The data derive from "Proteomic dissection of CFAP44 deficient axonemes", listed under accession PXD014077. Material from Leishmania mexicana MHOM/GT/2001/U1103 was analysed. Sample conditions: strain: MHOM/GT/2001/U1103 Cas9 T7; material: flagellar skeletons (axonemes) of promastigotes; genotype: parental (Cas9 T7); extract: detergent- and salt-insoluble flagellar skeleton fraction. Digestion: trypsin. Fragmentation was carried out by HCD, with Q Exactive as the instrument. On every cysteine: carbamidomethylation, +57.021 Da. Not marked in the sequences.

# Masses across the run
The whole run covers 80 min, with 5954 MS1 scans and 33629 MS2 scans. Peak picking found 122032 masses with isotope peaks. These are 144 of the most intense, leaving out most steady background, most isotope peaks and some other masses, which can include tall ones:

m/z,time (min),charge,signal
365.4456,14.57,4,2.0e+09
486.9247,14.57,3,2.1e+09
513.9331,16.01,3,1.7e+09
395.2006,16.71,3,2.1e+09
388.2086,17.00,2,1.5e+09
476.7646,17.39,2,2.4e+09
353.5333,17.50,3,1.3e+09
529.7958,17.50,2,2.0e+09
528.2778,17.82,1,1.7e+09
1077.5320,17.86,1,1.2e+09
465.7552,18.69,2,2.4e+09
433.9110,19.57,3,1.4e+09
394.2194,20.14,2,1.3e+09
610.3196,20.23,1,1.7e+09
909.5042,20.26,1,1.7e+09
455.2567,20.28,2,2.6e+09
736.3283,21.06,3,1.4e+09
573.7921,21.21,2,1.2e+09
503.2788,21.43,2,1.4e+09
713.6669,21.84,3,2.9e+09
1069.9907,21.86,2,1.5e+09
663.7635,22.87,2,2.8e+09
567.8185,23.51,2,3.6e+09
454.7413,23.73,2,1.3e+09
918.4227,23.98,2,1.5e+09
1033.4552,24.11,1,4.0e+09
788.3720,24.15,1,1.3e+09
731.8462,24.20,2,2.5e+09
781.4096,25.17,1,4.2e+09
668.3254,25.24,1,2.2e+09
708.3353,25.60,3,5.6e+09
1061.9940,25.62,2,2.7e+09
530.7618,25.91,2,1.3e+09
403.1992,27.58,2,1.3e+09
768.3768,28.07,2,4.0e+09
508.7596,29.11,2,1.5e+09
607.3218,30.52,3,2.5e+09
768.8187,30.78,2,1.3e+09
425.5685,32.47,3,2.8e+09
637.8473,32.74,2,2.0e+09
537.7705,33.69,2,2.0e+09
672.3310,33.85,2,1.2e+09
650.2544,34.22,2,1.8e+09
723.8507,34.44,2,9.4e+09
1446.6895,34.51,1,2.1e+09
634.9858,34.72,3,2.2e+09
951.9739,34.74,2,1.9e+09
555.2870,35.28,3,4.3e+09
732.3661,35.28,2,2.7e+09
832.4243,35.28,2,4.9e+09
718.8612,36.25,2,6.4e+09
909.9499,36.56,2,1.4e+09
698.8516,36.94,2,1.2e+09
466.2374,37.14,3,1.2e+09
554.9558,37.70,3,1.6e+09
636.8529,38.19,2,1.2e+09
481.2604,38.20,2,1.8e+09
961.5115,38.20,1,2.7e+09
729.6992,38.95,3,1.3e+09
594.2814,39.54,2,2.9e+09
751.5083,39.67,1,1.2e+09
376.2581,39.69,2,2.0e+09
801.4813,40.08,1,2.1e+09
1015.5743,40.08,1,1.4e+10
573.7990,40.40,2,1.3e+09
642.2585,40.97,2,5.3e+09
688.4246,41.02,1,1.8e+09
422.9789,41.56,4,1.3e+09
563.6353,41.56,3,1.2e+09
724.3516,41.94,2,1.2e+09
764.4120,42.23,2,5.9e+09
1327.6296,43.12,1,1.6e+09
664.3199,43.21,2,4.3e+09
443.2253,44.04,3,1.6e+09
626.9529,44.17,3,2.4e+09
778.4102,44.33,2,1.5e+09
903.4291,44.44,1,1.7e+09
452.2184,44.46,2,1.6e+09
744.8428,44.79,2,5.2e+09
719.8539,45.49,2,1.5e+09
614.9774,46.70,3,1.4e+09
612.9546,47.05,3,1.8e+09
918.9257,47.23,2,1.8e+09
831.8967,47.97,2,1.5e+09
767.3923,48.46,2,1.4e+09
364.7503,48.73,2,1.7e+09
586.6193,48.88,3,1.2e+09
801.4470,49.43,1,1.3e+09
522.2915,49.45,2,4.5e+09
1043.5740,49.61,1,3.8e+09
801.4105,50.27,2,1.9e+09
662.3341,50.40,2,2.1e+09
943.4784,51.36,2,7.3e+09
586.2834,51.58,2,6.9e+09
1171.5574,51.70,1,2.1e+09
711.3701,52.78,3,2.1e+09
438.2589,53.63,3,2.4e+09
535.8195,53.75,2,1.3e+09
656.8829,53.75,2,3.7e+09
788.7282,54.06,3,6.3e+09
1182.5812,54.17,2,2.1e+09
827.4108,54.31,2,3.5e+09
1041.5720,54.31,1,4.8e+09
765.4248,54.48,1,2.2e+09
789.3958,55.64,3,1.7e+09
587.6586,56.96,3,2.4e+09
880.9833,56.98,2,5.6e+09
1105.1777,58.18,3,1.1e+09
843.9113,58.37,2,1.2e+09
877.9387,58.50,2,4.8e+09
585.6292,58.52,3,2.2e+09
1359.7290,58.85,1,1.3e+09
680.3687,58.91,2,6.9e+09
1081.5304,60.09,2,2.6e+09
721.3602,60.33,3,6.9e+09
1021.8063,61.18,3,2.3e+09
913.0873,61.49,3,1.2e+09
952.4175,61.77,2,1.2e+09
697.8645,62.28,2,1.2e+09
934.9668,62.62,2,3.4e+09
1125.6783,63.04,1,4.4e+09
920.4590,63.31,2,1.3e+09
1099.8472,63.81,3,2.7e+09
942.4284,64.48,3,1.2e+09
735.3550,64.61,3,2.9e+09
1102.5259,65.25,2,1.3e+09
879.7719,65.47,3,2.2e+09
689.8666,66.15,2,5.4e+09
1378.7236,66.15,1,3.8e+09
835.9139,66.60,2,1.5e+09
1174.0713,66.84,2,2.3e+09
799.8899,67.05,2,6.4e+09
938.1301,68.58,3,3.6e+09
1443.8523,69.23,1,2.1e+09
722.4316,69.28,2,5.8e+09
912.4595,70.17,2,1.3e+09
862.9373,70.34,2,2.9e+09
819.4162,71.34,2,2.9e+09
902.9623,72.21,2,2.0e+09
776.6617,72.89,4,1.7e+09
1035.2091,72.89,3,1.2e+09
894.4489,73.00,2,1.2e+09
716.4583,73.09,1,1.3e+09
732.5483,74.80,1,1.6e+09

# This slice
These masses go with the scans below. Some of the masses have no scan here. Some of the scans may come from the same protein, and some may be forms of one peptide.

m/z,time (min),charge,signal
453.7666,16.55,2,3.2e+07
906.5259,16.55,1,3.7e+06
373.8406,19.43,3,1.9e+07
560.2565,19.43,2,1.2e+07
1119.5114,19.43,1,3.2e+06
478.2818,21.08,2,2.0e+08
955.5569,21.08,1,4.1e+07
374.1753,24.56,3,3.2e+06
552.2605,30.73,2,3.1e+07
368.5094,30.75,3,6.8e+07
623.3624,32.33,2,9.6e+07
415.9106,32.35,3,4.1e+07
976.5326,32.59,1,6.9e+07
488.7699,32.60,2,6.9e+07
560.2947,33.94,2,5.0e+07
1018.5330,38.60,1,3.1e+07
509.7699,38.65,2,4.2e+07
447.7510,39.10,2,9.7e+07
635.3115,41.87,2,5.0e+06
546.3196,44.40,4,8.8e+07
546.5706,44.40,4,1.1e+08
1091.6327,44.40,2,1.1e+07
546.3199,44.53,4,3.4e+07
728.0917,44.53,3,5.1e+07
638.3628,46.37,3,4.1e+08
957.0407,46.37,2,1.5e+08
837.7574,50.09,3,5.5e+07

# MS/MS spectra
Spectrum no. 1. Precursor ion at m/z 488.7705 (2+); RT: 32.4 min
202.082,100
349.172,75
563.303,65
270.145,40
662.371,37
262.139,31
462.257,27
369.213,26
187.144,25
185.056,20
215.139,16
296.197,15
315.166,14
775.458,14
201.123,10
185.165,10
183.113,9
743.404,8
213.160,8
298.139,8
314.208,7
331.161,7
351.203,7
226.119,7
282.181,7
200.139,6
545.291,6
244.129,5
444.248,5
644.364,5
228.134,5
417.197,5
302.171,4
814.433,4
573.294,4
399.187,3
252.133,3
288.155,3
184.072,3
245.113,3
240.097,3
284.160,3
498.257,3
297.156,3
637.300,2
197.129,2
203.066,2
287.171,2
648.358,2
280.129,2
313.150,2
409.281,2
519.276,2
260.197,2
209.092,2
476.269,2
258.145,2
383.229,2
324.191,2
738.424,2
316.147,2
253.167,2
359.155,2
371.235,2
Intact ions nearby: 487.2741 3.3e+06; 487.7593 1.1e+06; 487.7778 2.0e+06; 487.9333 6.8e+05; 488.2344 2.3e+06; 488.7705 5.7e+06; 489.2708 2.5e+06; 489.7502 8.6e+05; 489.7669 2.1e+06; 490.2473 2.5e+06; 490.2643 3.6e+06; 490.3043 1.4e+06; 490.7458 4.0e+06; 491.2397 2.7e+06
Marked peaks: y2 at 262.139; y3 at 349.172; y4 at 462.257; y5 at 563.303; y6 at 662.371; y7 at 775.458; b2 at 202.082; b3 at 315.166; y2-H2O at 244.129; y2-NH3 at 245.113; y3-H2O at 331.161; y4-H2O at 444.248; y5-H2O at 545.291; y6-H2O at 644.364; b2-H2O at 184.072; b2-NH3 at 185.056; b3-H2O at 297.156; b3-NH3 at 298.139; b5-NH3 at 498.257; a3 at 287.171; internal VT-H2O at 183.113; internal LV-CO at 185.165; internal TL-CO at 187.144; internal TL-H2O at 197.129; internal NL-CO at 200.139; internal VT at 201.123; internal SD at 203.066; internal LV at 213.160; internal TL at 215.139; internal NL at 228.134; internal TLS-H2O at 284.160; internal LVT-H2O at 296.197; internal TLS at 302.171; internal LVT at 314.208; internal LSD at 316.147; internal TLSD at 417.197
Rank 1: SNLVTLSDK, probability 99%
From: 3-oxo-5-alpha-steroid 4-dehydrogenase (LMXM_25_1770, E9AXQ9)

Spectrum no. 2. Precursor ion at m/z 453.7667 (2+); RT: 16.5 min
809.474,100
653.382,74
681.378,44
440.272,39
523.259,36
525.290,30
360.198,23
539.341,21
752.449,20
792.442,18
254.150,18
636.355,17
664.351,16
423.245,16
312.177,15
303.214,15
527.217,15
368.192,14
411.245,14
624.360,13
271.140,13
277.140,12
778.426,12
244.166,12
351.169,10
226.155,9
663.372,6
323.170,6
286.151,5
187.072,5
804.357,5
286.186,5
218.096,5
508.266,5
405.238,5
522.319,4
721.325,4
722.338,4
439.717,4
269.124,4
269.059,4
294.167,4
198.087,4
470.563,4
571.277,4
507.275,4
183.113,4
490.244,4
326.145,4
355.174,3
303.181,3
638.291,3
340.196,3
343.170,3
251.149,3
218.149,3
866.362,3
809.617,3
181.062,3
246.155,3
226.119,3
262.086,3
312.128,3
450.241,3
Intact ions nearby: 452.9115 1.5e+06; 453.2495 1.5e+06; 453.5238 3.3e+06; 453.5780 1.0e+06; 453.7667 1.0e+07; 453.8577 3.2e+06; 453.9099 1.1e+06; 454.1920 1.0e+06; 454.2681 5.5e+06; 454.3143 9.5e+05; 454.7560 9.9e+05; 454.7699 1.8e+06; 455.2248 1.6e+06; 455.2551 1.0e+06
Marked peaks: y2 at 303.214; y3 at 440.272; y4 at 539.341; y5 at 653.382; y6 at 752.449; y7 at 809.474; y7 2+ at 405.238; b3 at 254.150; b4 at 368.192; y2-NH3 at 286.186; y3-NH3 at 423.245; y4-NH3 at 522.319; y5-NH3 at 636.355; y7-NH3 at 792.442; b4-NH3 at 351.169; a3 at 226.155; a4 at 340.196; internal GVN at 271.140; internal HR at 294.167; internal NVHR at 507.275
Rank 1: PGVNVHRK, probability 99%
From: 3-oxo-5-alpha-steroid 4-dehydrogenase (LMXM_25_1770, E9AXQ9)

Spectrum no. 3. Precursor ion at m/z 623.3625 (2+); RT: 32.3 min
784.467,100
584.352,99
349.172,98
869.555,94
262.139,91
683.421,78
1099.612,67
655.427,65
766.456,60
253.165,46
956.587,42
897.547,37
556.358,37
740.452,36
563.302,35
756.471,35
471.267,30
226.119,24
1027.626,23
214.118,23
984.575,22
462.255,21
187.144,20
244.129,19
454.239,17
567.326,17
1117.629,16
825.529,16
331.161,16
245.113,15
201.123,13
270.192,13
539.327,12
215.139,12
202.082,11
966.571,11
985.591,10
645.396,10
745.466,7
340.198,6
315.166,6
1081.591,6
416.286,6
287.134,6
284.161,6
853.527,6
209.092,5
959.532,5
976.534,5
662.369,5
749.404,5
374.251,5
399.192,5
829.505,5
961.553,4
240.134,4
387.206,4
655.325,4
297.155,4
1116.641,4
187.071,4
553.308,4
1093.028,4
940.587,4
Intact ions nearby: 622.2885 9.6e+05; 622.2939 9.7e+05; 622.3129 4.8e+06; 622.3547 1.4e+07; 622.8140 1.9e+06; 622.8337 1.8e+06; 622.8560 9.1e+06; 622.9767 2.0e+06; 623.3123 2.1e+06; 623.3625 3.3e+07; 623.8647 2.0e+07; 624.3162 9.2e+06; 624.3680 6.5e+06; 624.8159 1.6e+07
Against scan 1, this peptide measures about 269.18 Da heavier. Shared peaks include scan 1's y2, y3, y4, y5 and y6. Moved by the same mass: that scan's b2 to 471.267 (b4 here), b3 to 584.352 (b5 here).
Marked peaks: y2 at 262.139; y3 at 349.172; y4 at 462.255; y5 at 563.302; y6 at 662.369; y9 at 976.534; b2 at 270.192; b4 at 471.267; b5 at 584.352; b6 at 683.421; b7 at 784.467; b8 at 897.547; b9 at 984.575; b10 at 1099.612; y2-H2O at 244.129; y2-NH3 at 245.113; y3-H2O at 331.161; b2-NH3 at 253.165; b3-NH3 at 340.198; b4-NH3 at 454.239; b5-NH3 at 567.326; b7-H2O at 766.456; b9-H2O at 966.571; b10-H2O at 1081.591; a5 at 556.358; a6 at 655.427; a7 at 756.471; a8 at 869.555; a9 at 956.587; internal TL-CO at 187.144; internal VT at 201.123; internal SN at 202.082; internal TL at 215.139; internal SNL-H2O at 297.155; internal SNL at 315.166
Rank 1: LRSNLVTLSDK, probability 99%
From: 3-oxo-5-alpha-steroid 4-dehydrogenase (LMXM_25_1770, E9AXQ9)

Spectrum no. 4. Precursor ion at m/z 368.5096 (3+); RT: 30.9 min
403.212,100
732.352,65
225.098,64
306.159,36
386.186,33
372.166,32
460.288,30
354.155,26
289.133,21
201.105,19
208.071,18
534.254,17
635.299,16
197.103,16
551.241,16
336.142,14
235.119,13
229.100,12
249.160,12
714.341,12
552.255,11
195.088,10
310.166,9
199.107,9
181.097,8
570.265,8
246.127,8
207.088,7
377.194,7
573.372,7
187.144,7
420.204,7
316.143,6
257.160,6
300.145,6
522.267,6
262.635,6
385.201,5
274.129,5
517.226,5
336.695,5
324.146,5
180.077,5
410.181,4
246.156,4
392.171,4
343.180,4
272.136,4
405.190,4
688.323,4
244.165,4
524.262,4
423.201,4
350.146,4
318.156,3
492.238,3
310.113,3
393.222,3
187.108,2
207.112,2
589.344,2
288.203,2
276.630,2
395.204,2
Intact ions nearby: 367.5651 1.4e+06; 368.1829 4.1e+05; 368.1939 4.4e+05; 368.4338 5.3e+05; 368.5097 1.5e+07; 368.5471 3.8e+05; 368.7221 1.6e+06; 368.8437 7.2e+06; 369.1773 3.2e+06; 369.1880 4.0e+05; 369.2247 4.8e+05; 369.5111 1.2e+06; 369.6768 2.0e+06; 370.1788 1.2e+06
Marked peaks: y2 at 306.159; y3 at 403.212; y4 at 534.254; y5 at 635.299; y5 2+ at 318.156; y6 at 732.352; b3 at 372.166; b5 at 570.265; y2-NH3 at 289.133; y3-H2O at 385.201; y3-NH3 at 386.186; y4-NH3 at 517.226; y6-H2O at 714.341; b3-H2O at 354.155; b5-H2O at 552.255; b5-H2O 2+ at 276.630; a2 at 207.112; internal PT-H2O at 181.097; internal SH-CO at 197.103; internal PT at 199.107; internal MP-CO at 201.105; internal SH-H2O at 207.088; internal SH at 225.098; internal MP at 229.100; internal HP at 235.119; internal SHPT at 423.201
Rank 1: FSHPTMPMR, probability 99%
From: 3-oxo-5-alpha-steroid 4-dehydrogenase (LMXM_25_1770, E9AXQ9)

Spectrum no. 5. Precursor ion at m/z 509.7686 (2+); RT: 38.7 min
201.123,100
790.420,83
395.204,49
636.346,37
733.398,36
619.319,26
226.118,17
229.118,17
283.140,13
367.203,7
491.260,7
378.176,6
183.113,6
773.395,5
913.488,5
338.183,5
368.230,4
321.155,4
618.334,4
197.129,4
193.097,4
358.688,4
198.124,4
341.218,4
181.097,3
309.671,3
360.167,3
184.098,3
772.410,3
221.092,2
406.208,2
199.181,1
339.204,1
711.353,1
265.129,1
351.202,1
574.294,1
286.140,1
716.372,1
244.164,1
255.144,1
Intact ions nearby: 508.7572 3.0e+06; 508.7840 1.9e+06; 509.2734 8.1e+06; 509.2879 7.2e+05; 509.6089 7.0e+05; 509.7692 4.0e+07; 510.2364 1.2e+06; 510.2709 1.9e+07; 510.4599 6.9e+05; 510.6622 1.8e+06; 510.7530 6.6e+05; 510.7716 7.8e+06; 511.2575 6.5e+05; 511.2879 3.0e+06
Marked peaks: y2 at 338.183; y3 at 395.204; y5 at 636.346; y6 at 733.398; y6 2+ at 367.203; y7 at 790.420; b2 at 229.118; b3 at 286.140; y2-NH3 at 321.155; y3-NH3 at 378.176; y4-NH3 at 491.260; y5-NH3 at 619.319; y6-NH3 at 716.372; y6-NH3 2+ at 358.688; y7-NH3 at 773.395; a2 at 201.123; internal GY-CO at 193.097; internal PQ-CO at 198.124; internal GY at 221.092; internal PQ at 226.118; internal GPQ at 283.140; internal PQI at 339.204
Rank 1: DLGPQIGYR, probability 99%
From: 3-oxo-5-alpha-steroid 4-dehydrogenase (LMXM_25_1770, E9AXQ9)

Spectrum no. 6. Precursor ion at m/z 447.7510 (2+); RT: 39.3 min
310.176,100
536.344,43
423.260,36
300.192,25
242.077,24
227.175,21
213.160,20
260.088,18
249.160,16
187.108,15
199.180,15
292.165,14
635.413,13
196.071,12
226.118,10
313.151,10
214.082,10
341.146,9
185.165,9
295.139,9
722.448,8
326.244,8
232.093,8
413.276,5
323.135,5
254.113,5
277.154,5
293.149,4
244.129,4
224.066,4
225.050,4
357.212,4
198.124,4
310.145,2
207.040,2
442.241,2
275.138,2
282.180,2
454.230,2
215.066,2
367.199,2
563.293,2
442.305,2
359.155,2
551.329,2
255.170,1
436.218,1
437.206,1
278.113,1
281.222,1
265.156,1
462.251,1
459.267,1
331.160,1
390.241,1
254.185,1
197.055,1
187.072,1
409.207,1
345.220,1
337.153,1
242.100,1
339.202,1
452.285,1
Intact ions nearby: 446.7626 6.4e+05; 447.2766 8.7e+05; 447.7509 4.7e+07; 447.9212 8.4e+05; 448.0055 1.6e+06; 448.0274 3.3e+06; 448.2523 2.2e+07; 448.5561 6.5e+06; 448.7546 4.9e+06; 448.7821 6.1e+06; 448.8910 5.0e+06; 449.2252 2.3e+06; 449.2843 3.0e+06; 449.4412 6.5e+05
Marked peaks: y2 at 310.176; y3 at 423.260; y4 at 536.344; y5 at 635.413; y6 at 722.448; y7 2+ at 390.241; b3 at 260.088; b4 at 359.155; y2-H2O at 292.165; y2-NH3 at 293.149; b3-H2O at 242.077; b4-H2O at 341.146; b5-H2O at 454.230; a3 at 232.093; a4 at 331.160; internal VL-CO at 185.165; internal SV at 187.108; internal LL-CO at 199.180; internal VL at 213.160; internal GSV-H2O at 226.118; internal LL at 227.175; internal GSV at 244.129; internal LY-CO at 249.160; internal LY at 277.154; internal SVL-H2O at 282.180; internal SVL at 300.192; internal VLL at 326.244; internal GSVL at 357.212; internal SVLL at 413.276
Rank 1: DGSVLLYK, probability 99%
From: 3-oxo-5-alpha-steroid 4-dehydrogenase (LMXM_25_1770, E9AXQ9)

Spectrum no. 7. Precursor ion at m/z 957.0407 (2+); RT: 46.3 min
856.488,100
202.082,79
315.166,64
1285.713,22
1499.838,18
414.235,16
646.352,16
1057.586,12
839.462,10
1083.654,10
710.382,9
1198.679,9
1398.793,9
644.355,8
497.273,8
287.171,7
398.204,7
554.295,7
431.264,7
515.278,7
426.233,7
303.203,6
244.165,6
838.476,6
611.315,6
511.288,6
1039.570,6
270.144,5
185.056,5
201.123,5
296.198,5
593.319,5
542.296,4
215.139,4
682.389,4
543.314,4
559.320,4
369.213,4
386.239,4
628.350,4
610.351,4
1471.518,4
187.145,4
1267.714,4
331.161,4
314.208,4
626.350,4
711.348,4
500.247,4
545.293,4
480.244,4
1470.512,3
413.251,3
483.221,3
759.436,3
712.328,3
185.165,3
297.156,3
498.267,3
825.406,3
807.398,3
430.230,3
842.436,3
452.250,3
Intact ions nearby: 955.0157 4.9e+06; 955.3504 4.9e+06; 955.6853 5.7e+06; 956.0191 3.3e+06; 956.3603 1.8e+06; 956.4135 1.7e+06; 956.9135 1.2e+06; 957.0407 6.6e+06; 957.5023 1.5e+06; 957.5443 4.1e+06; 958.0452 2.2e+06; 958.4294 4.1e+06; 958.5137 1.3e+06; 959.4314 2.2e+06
Compared with scan 1, this peptide measures about 936.54 Da heavier. Recurring here: that scan's b2 and b3. Moved by the same mass: scan 1's y2 to 1198.679 (y11 here), y3 to 1285.713 (y12 here), y4 to 1398.793 (y13 here), y5 to 1499.838 (y14 here).
Marked peaks: y3 at 303.203; y4 at 431.264; y5 at 559.320; y6 at 646.352; y7 at 759.436; y8 at 856.488; y10 at 1083.654; y11 at 1198.679; y12 at 1285.713; y13 at 1398.793; y14 at 1499.838; b2 at 202.082; b3 at 315.166; b4 at 414.235; b5 at 515.278; b10 at 1057.586; b12 at 1267.714; y4-H2O at 413.251; y5-NH3 at 542.296; y8-H2O at 838.476; y8-NH3 at 839.462; b2-NH3 at 185.056; b3-H2O at 297.156; b5-H2O at 497.273; b6-H2O at 610.351; b10-H2O at 1039.570; a3 at 287.171; a4 at 386.239; internal TL-CO at 187.145; internal VT at 201.123; internal TL at 215.139; internal LVT-H2O at 296.198; internal LVT at 314.208; internal SDK at 331.161; internal PLSQ at 426.233; internal SDKV at 430.230; internal PLSQQ at 554.295; internal PLSQQG at 611.315
Rank 1: SNLVTLSDKVPLSQQGVK, probability 99%
From: 3-oxo-5-alpha-steroid 4-dehydrogenase (LMXM_25_1770, E9AXQ9)

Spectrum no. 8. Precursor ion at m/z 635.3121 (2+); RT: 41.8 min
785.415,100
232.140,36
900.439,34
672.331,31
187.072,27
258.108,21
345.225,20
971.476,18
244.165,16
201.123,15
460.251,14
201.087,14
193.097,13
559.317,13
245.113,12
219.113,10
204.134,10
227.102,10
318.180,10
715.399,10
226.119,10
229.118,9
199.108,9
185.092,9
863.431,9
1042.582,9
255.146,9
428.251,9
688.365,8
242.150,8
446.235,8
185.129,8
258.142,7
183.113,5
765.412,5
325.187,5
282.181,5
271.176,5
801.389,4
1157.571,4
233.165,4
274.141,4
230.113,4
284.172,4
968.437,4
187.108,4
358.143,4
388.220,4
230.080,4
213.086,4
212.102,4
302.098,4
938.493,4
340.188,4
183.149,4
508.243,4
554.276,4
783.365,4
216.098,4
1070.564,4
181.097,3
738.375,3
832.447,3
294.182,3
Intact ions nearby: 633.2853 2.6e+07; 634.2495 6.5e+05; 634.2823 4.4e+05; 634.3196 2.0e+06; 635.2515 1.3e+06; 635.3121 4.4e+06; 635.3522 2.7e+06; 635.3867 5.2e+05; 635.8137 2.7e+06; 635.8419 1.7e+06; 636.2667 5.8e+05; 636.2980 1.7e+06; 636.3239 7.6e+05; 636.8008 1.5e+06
Marked peaks: no assignments
Rank 1: not identified
Part of the spectrum fits: ISVAVEPDDGLR, 2+, precursor 635.84. Ions: b2 at 201.123; y3 at 345.225; y4 at 460.251; y6 at 672.331; y8 at 900.439; y9 at 971.476

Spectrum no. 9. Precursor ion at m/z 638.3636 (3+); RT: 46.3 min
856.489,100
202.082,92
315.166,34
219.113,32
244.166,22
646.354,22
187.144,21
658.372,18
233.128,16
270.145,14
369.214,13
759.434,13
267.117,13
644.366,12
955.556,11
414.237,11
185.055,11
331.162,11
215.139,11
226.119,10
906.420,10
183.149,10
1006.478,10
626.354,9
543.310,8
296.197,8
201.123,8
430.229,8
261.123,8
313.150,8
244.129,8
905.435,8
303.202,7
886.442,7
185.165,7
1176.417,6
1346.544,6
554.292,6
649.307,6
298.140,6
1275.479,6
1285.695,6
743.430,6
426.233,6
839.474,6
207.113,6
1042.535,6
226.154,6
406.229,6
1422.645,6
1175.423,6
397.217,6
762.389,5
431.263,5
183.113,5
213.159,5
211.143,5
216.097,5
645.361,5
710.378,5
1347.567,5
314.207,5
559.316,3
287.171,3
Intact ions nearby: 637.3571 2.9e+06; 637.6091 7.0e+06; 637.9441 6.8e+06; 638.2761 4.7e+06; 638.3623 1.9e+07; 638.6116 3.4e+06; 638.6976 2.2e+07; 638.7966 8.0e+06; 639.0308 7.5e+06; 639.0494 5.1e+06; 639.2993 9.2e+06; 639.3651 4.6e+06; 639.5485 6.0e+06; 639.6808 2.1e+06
Same neutral mass as scan 7, at another charge and at about the same time. Recurring here: scan 7's b4, y3, y4, y5, y6, y7, y8 and y12.
Marked peaks: y3 at 303.202; y4 at 431.263; y5 at 559.316; y6 at 646.354; y7 at 759.434; y8 at 856.489; y9 at 955.556; y12 at 1285.695; b2 at 202.082; b3 at 315.166; b4 at 414.237; y8-NH3 at 839.474; b2-NH3 at 185.055; b3-NH3 at 298.140; a3 at 287.171; internal VT-H2O at 183.113; internal PL-CO at 183.149; internal LV-CO at 185.165; internal TL-CO at 187.144; internal VT at 201.123; internal PL at 211.143; internal LV at 213.159; internal TL at 215.139; internal SQ at 216.097; internal DK at 244.129; internal LVT-H2O at 296.197; internal SDK-H2O at 313.150; internal LVT at 314.207; internal SDK at 331.162; internal PLSQ at 426.233; internal SDKV at 430.229; internal PLSQQ at 554.292
Rank 1: SNLVTLSDKVPLSQQGVK, probability 99%
From: 3-oxo-5-alpha-steroid 4-dehydrogenase (LMXM_25_1770, E9AXQ9)

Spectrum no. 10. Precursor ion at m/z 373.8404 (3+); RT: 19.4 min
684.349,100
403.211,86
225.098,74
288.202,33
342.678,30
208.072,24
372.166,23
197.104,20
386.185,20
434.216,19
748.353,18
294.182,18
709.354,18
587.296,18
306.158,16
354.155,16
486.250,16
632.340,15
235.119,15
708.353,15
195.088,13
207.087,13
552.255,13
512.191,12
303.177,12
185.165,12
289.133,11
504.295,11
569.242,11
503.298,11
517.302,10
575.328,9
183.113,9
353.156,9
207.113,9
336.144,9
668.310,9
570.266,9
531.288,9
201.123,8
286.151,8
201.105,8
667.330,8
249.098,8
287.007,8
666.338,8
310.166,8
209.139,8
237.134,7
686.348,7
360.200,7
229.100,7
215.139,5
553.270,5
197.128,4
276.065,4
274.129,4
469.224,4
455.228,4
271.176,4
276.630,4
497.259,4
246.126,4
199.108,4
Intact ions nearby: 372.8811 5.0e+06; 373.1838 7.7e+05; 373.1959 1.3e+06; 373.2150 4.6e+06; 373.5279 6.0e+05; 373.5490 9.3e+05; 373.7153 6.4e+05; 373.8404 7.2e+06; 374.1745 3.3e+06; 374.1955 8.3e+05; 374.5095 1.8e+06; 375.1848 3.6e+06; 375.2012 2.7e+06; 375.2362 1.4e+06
Relative to scan 4, this peptide measures about 15.99 Da heavier. Shared peaks include that scan's b3, b5, y2 and y3. Shifted by that mass: scan 4's y6 to 748.353.
Marked peaks: y2 at 306.158; y3 at 403.211; y6 at 748.353; b3 at 372.166; b4 at 469.224; b5 at 570.266; y2-NH3 at 289.133; y3-NH3 at 386.185; y4-CH4SO at 486.250; y5-CH4SO at 587.296; y6-CH4SO at 684.349; b3-H2O at 354.155; b5-H2O at 552.255; b5-H2O 2+ at 276.630; a2 at 207.113
Rank 1: FSHPTM[Oxidation]PMR, probability 99%
From: 3-oxo-5-alpha-steroid 4-dehydrogenase (LMXM_25_1770, E9AXQ9)

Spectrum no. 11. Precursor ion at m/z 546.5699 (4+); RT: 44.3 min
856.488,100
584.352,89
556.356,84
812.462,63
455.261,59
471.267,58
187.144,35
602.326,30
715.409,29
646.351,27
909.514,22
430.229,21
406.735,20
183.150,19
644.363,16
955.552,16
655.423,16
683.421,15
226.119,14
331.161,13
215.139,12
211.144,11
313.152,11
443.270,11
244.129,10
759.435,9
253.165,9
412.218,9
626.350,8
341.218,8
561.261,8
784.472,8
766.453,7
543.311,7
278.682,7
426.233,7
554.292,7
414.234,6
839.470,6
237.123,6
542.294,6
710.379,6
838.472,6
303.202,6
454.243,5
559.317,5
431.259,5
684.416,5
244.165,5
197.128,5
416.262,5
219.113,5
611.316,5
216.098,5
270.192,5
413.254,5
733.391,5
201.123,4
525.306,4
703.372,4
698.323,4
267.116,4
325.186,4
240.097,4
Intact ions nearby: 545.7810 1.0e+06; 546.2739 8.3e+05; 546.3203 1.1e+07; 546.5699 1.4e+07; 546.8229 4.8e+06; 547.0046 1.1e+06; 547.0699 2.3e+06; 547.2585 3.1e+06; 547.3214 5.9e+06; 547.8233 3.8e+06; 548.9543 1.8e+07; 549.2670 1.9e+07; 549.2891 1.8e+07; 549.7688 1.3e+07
Marked peaks: y3 at 303.202; y4 at 431.259; y5 at 559.317; y6 at 646.351; y7 at 759.435; y8 at 856.488; y9 at 955.552; b2 at 270.192; b4 at 471.267; b5 at 584.352; b6 at 683.421; b7 at 784.472; y4-NH3 at 414.234; y5-NH3 at 542.294; y8-H2O at 838.472; y8-NH3 at 839.470; b2-NH3 at 253.165; b4-NH3 at 454.243; b7-H2O at 766.453; a4 at 443.270; a5 at 556.356; a6 at 655.423; internal PL-CO at 183.150; internal TL-CO at 187.144; internal VP at 197.128; internal VT at 201.123; internal PL at 211.144; internal TL at 215.139; internal SQ at 216.098; internal DK at 244.129; internal SDK-H2O at 313.152; internal SDK at 331.161; internal PLSQ at 426.233; internal SDKV at 430.229; internal PLSQQ at 554.292; internal PLSQQG at 611.316
Rank 1: LRSNLVTLSDKVPLSQQGVK as its M+1 isotope, probability 99%
From: 3-oxo-5-alpha-steroid 4-dehydrogenase (LMXM_25_1770, E9AXQ9)

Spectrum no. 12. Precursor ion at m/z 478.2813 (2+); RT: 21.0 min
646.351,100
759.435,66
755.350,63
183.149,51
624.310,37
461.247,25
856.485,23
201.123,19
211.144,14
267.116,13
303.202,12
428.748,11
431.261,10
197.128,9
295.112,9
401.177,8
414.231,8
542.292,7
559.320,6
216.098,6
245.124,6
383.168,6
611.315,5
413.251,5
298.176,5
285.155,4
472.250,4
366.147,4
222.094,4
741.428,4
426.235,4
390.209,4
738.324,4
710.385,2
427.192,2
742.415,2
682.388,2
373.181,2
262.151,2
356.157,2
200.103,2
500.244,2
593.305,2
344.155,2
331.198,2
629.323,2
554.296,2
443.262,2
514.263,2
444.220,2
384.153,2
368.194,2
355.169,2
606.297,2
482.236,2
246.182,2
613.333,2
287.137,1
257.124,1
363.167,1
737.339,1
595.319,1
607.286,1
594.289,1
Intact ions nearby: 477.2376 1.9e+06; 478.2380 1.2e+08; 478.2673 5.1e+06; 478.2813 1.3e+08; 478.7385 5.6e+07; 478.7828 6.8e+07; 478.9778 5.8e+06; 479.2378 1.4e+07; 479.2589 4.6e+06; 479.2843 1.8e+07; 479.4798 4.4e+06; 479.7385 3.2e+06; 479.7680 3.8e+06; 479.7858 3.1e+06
Relative to scan 7, the neutral mass is about 957.52 Da lighter. The peaks in common include that scan's y3, y4, y5, y6, y7 and y8.
Marked peaks: y2 at 246.182; y3 at 303.202; y4 at 431.261; y5 at 559.320; y6 at 646.351; y7 at 759.435; y8 at 856.485; y8 2+ at 428.748; b2 at 197.128; b7 at 710.385; y4-H2O at 413.251; y4-NH3 at 414.231; y5-NH3 at 542.292; y6-NH3 at 629.323; y7-H2O at 741.428; y7-NH3 at 742.415; a7 at 682.388; internal PL-CO at 183.149; internal LS at 201.123; internal PL at 211.144; internal SQ at 216.098; internal QQ at 257.124; internal QGV at 285.155; internal PLS at 298.176; internal SQQ at 344.155; internal SQQG at 401.177; internal PLSQ at 426.235; internal PLSQQ at 554.296; internal PLSQQG at 611.315
Rank 1: VPLSQQGVK, probability 99%
From: 3-oxo-5-alpha-steroid 4-dehydrogenase (LMXM_25_1770, E9AXQ9)

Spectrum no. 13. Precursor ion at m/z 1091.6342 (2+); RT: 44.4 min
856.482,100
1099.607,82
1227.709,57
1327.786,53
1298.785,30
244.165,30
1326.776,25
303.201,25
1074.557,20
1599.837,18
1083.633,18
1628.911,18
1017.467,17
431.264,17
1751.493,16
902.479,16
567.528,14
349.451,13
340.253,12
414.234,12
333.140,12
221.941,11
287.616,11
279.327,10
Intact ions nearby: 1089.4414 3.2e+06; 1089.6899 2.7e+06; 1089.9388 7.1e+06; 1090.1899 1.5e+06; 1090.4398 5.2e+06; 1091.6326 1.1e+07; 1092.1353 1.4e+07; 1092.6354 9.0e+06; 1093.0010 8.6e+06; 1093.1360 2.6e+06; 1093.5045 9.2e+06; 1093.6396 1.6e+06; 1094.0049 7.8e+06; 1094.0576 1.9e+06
Against scan 9, this peptide measures about 269.18 Da heavier. Shared peaks include scan 9's y3, y4 and y8.
Marked peaks: y3 at 303.201; y4 at 431.264; y8 at 856.482; y10 at 1083.633; b10 at 1099.607; b11 at 1227.709; b12 at 1326.776; y4-NH3 at 414.234
Rank 1: LRSNLVTLSDKVPLSQQGVK, probability 90%
From: 3-oxo-5-alpha-steroid 4-dehydrogenase (LMXM_25_1770, E9AXQ9)

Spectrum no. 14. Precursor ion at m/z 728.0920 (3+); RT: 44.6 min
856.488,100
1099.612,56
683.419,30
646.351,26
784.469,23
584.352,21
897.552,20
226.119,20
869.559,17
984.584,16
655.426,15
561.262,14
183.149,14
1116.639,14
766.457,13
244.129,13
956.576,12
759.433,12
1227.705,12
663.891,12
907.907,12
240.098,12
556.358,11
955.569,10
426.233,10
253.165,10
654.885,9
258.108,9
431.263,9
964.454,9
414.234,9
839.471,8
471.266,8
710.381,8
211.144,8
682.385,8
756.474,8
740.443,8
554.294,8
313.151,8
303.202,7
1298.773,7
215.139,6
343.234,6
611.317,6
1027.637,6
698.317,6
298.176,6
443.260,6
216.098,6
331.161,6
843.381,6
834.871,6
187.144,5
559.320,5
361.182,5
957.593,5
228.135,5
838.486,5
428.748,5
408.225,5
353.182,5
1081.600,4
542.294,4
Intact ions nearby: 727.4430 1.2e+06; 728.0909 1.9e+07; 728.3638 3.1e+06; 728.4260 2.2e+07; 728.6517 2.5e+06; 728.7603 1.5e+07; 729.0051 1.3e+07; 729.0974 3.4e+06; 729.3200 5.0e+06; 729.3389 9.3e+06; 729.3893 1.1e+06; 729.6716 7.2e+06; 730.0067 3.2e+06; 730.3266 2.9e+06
The same neutral mass as scan 13, in a different charge state and at about the same time. Recurring here: that scan's b10, b11, y3, y4 and y8.
Marked peaks: y3 at 303.202; y4 at 431.263; y5 at 559.320; y6 at 646.351; y7 at 759.433; y8 at 856.488; y8 2+ at 428.748; b4 at 471.266; b5 at 584.352; b6 at 683.419; b7 at 784.469; b8 at 897.552; b9 at 984.584; b10 at 1099.612; b11 at 1227.705; b12 2+ at 663.891; y4-NH3 at 414.234; y5-NH3 at 542.294; y8-H2O at 838.486; b2-NH3 at 253.165; b7-H2O at 766.457; b10-H2O at 1081.600; b12-H2O 2+ at 654.885; a5 at 556.358; a6 at 655.426; a7 at 756.474; a8 at 869.559; internal PL-CO at 183.149; internal TL-CO at 187.144; internal PL at 211.144; internal TL at 215.139; internal SQ at 216.098; internal NL at 228.135; internal DK at 244.129; internal PLS at 298.176; internal SDK-H2O at 313.151; internal SDK at 331.161; internal PLSQ at 426.233; internal PLSQQ at 554.294; internal PLSQQG at 611.317
Rank 1: LRSNLVTLSDKVPLSQQGVK, probability 99%
From: 3-oxo-5-alpha-steroid 4-dehydrogenase (LMXM_25_1770, E9AXQ9)

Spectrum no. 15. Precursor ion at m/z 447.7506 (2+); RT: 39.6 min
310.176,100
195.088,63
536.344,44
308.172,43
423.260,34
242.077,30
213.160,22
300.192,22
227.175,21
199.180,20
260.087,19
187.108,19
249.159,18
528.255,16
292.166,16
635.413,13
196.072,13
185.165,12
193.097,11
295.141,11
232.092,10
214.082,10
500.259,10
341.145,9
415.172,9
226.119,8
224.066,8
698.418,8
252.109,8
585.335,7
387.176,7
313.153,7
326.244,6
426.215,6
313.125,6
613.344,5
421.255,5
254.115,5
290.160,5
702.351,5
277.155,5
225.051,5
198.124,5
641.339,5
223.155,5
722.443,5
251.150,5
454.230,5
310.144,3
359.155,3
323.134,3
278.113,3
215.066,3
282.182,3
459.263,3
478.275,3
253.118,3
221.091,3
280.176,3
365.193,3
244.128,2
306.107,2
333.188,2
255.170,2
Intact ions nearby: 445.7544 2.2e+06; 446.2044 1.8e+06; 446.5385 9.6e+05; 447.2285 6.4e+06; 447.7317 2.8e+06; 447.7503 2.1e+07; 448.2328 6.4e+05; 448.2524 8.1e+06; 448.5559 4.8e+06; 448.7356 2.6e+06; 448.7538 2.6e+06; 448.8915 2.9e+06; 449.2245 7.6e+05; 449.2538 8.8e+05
The same precursor as scan 6 and at about the same time. The peaks in common include that scan's b3, b4, y2, y3, y4, y5 and y6.
Marked peaks: y2 at 310.176; y3 at 423.260; y4 at 536.344; y5 at 635.413; y6 at 722.443; b3 at 260.087; b4 at 359.155; y2-H2O at 292.166; b3-H2O at 242.077; b4-H2O at 341.145; b5-H2O at 454.230; a3 at 232.092; internal GSV-H2O at 226.119; internal GSV at 244.128; internal SVL-H2O at 282.182; internal SVL at 300.192; internal VLL at 326.244
Rank 1: DGSVLLYK, probability 99%
From: 3-oxo-5-alpha-steroid 4-dehydrogenase (LMXM_25_1770, E9AXQ9)

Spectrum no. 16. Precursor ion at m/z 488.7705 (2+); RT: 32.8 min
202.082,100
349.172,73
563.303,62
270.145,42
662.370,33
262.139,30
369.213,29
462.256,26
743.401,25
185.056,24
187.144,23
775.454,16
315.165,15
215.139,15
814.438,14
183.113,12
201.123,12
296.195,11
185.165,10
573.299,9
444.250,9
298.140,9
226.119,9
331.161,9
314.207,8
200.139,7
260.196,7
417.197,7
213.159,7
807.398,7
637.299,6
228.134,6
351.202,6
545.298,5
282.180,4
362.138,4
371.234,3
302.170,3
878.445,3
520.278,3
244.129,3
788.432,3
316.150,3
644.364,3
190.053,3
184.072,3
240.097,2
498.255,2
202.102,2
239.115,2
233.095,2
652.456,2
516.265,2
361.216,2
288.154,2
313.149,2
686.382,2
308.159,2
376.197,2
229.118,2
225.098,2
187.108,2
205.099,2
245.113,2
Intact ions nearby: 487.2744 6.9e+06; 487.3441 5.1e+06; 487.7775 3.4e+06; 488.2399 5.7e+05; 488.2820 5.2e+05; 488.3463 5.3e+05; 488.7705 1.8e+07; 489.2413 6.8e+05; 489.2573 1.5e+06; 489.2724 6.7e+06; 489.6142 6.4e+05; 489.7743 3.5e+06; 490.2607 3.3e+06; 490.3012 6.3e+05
The same precursor as scan 1 and at about the same time. Recurring here: that scan's b2, b3, y2, y3, y4, y5, y6 and y7.
Marked peaks: y2 at 262.139; y3 at 349.172; y4 at 462.256; y5 at 563.303; y6 at 662.370; y7 at 775.454; b2 at 202.082; b3 at 315.165; y2-H2O at 244.129; y2-NH3 at 245.113; y3-H2O at 331.161; y5-H2O at 545.298; y6-H2O at 644.364; b2-H2O at 184.072; b2-NH3 at 185.056; b3-NH3 at 298.140; b5-NH3 at 498.255; internal VT-H2O at 183.113; internal LV-CO at 185.165; internal TL-CO at 187.144; internal NL-CO at 200.139; internal VT at 201.123; internal LV at 213.159; internal TL at 215.139; internal NL at 228.134; internal LVT-H2O at 296.195; internal TLS at 302.170; internal LVT at 314.207; internal LSD at 316.150; internal TLSD at 417.197
Rank 1: SNLVTLSDK, probability 99%
From: 3-oxo-5-alpha-steroid 4-dehydrogenase (LMXM_25_1770, E9AXQ9)

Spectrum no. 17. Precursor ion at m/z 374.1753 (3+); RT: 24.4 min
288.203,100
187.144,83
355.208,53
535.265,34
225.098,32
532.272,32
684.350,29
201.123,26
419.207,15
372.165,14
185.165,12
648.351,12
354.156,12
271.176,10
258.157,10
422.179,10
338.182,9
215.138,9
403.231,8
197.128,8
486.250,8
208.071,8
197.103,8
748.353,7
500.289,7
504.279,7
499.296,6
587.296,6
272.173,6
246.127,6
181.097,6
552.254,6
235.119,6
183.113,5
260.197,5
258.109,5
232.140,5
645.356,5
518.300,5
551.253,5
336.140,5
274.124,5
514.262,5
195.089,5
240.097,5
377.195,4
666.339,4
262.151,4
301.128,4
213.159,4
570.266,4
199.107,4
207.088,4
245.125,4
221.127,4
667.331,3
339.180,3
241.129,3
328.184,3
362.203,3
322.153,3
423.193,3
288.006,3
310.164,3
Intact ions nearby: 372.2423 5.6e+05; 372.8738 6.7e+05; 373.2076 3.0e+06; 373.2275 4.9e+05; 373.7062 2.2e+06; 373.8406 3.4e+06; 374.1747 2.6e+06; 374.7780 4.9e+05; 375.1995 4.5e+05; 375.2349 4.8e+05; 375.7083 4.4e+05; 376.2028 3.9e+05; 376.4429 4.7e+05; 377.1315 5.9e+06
Marked peaks: y2 at 322.153; y3 at 419.207; y6 at 748.353; b3 at 372.165; b5 at 570.266; y2-CH4SO at 258.157; y3-CH4SO at 355.208; y4-CH4SO at 486.250; y5-CH4SO at 587.296; y6-CH4SO at 684.350; b3-H2O at 354.156; b5-H2O at 552.254
Rank 1: FSHPTMPM[Oxidation]R as its M+1 isotope, probability 50%; or something unlisted, probability 50%
From: 3-oxo-5-alpha-steroid 4-dehydrogenase (LMXM_25_1770, E9AXQ9), if the peptide is right

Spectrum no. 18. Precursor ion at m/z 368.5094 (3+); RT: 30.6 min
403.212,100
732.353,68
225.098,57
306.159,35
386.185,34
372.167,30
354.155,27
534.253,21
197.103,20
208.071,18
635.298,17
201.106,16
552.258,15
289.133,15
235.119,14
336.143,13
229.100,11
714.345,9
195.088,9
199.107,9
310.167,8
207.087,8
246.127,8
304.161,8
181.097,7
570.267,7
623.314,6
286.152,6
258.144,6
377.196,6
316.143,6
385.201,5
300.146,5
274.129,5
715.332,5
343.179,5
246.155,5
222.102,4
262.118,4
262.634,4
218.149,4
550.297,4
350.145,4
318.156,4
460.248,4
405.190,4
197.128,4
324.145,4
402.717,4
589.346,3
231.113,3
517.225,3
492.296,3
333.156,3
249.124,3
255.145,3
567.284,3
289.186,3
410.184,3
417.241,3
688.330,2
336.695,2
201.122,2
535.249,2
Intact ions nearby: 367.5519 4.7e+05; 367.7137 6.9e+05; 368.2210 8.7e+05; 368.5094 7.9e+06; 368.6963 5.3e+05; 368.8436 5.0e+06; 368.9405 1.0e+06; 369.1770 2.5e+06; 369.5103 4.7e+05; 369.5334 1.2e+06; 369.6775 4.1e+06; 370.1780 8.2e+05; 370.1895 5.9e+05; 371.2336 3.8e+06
Same precursor as scan 4 and at about the same time. Shared peaks include that scan's b3, b5, y2, y3, y4, y5, y5 2+ and y6.
Marked peaks: y2 at 306.159; y3 at 403.212; y4 at 534.253; y5 at 635.298; y5 2+ at 318.156; y6 at 732.353; b3 at 372.167; b5 at 570.267; y2-NH3 at 289.133; y3-H2O at 385.201; y3-NH3 at 386.185; y4-NH3 at 517.225; y6-H2O at 714.345; y6-NH3 at 715.332; b3-H2O at 354.155; b5-H2O at 552.258; internal PT-H2O at 181.097; internal SH-CO at 197.103; internal PT at 199.107; internal MP-CO at 201.106; internal SH-H2O at 207.087; internal SH at 225.098; internal MP at 229.100; internal HP at 235.119
Rank 1: FSHPTMPMR, probability 99%
From: 3-oxo-5-alpha-steroid 4-dehydrogenase (LMXM_25_1770, E9AXQ9)

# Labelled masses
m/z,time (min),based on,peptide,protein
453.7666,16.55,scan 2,PGVNVHRK,3-oxo-5-alpha-steroid 4-dehydrogenase (E9AXQ9)
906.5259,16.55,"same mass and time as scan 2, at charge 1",PGVNVHRK,3-oxo-5-alpha-steroid 4-dehydrogenase (E9AXQ9)
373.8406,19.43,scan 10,FSHPTM[Oxidation]PMR,3-oxo-5-alpha-steroid 4-dehydrogenase (E9AXQ9)
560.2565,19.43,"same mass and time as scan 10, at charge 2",FSHPTM[Oxidation]PMR,3-oxo-5-alpha-steroid 4-dehydrogenase (E9AXQ9)
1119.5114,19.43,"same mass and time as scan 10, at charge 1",FSHPTM[Oxidation]PMR,3-oxo-5-alpha-steroid 4-dehydrogenase (E9AXQ9)
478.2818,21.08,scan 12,VPLSQQGVK,3-oxo-5-alpha-steroid 4-dehydrogenase (E9AXQ9)
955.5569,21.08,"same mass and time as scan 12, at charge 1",VPLSQQGVK,3-oxo-5-alpha-steroid 4-dehydrogenase (E9AXQ9)
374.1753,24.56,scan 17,FSHPTMPM[Oxidation]R as its M+1 isotope (uncertain),"3-oxo-5-alpha-steroid 4-dehydrogenase (E9AXQ9), if the peptide is right"
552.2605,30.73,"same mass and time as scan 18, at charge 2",FSHPTMPMR,3-oxo-5-alpha-steroid 4-dehydrogenase (E9AXQ9)
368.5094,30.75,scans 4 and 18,FSHPTMPMR,3-oxo-5-alpha-steroid 4-dehydrogenase (E9AXQ9)
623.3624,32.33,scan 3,LRSNLVTLSDK,3-oxo-5-alpha-steroid 4-dehydrogenase (E9AXQ9)
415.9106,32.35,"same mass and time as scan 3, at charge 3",LRSNLVTLSDK,3-oxo-5-alpha-steroid 4-dehydrogenase (E9AXQ9)
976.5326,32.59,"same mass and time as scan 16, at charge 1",SNLVTLSDK,3-oxo-5-alpha-steroid 4-dehydrogenase (E9AXQ9)
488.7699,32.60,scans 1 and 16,SNLVTLSDK,3-oxo-5-alpha-steroid 4-dehydrogenase (E9AXQ9)
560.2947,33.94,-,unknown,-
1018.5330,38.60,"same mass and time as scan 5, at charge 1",DLGPQIGYR,3-oxo-5-alpha-steroid 4-dehydrogenase (E9AXQ9)
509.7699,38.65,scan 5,DLGPQIGYR,3-oxo-5-alpha-steroid 4-dehydrogenase (E9AXQ9)
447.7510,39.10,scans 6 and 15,DGSVLLYK,3-oxo-5-alpha-steroid 4-dehydrogenase (E9AXQ9)
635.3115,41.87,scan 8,unknown,-
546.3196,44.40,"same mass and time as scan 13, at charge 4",LRSNLVTLSDKVPLSQQGVK,3-oxo-5-alpha-steroid 4-dehydrogenase (E9AXQ9)
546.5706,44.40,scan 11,LRSNLVTLSDKVPLSQQGVK as its M+1 isotope,3-oxo-5-alpha-steroid 4-dehydrogenase (E9AXQ9)
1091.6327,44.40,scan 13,LRSNLVTLSDKVPLSQQGVK,3-oxo-5-alpha-steroid 4-dehydrogenase (E9AXQ9)
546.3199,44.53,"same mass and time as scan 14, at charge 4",LRSNLVTLSDKVPLSQQGVK,3-oxo-5-alpha-steroid 4-dehydrogenase (E9AXQ9)
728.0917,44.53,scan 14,LRSNLVTLSDKVPLSQQGVK,3-oxo-5-alpha-steroid 4-dehydrogenase (E9AXQ9)
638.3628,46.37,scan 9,SNLVTLSDKVPLSQQGVK,3-oxo-5-alpha-steroid 4-dehydrogenase (E9AXQ9)
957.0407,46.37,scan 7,SNLVTLSDKVPLSQQGVK,3-oxo-5-alpha-steroid 4-dehydrogenase (E9AXQ9)
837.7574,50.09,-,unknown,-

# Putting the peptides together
- Scans 1, 2, 3, 4, 5, 6, 7, 9, 10, 11, 12, 13, 14, 15, 16 and 18: 9 peptides of 3-oxo-5-alpha-steroid 4-dehydrogenase (LMXM_25_1770, E9AXQ9). These scans cover residues 34-41, 60-96 and 157-165 of its 306 residues. Scan 17 may belong here too.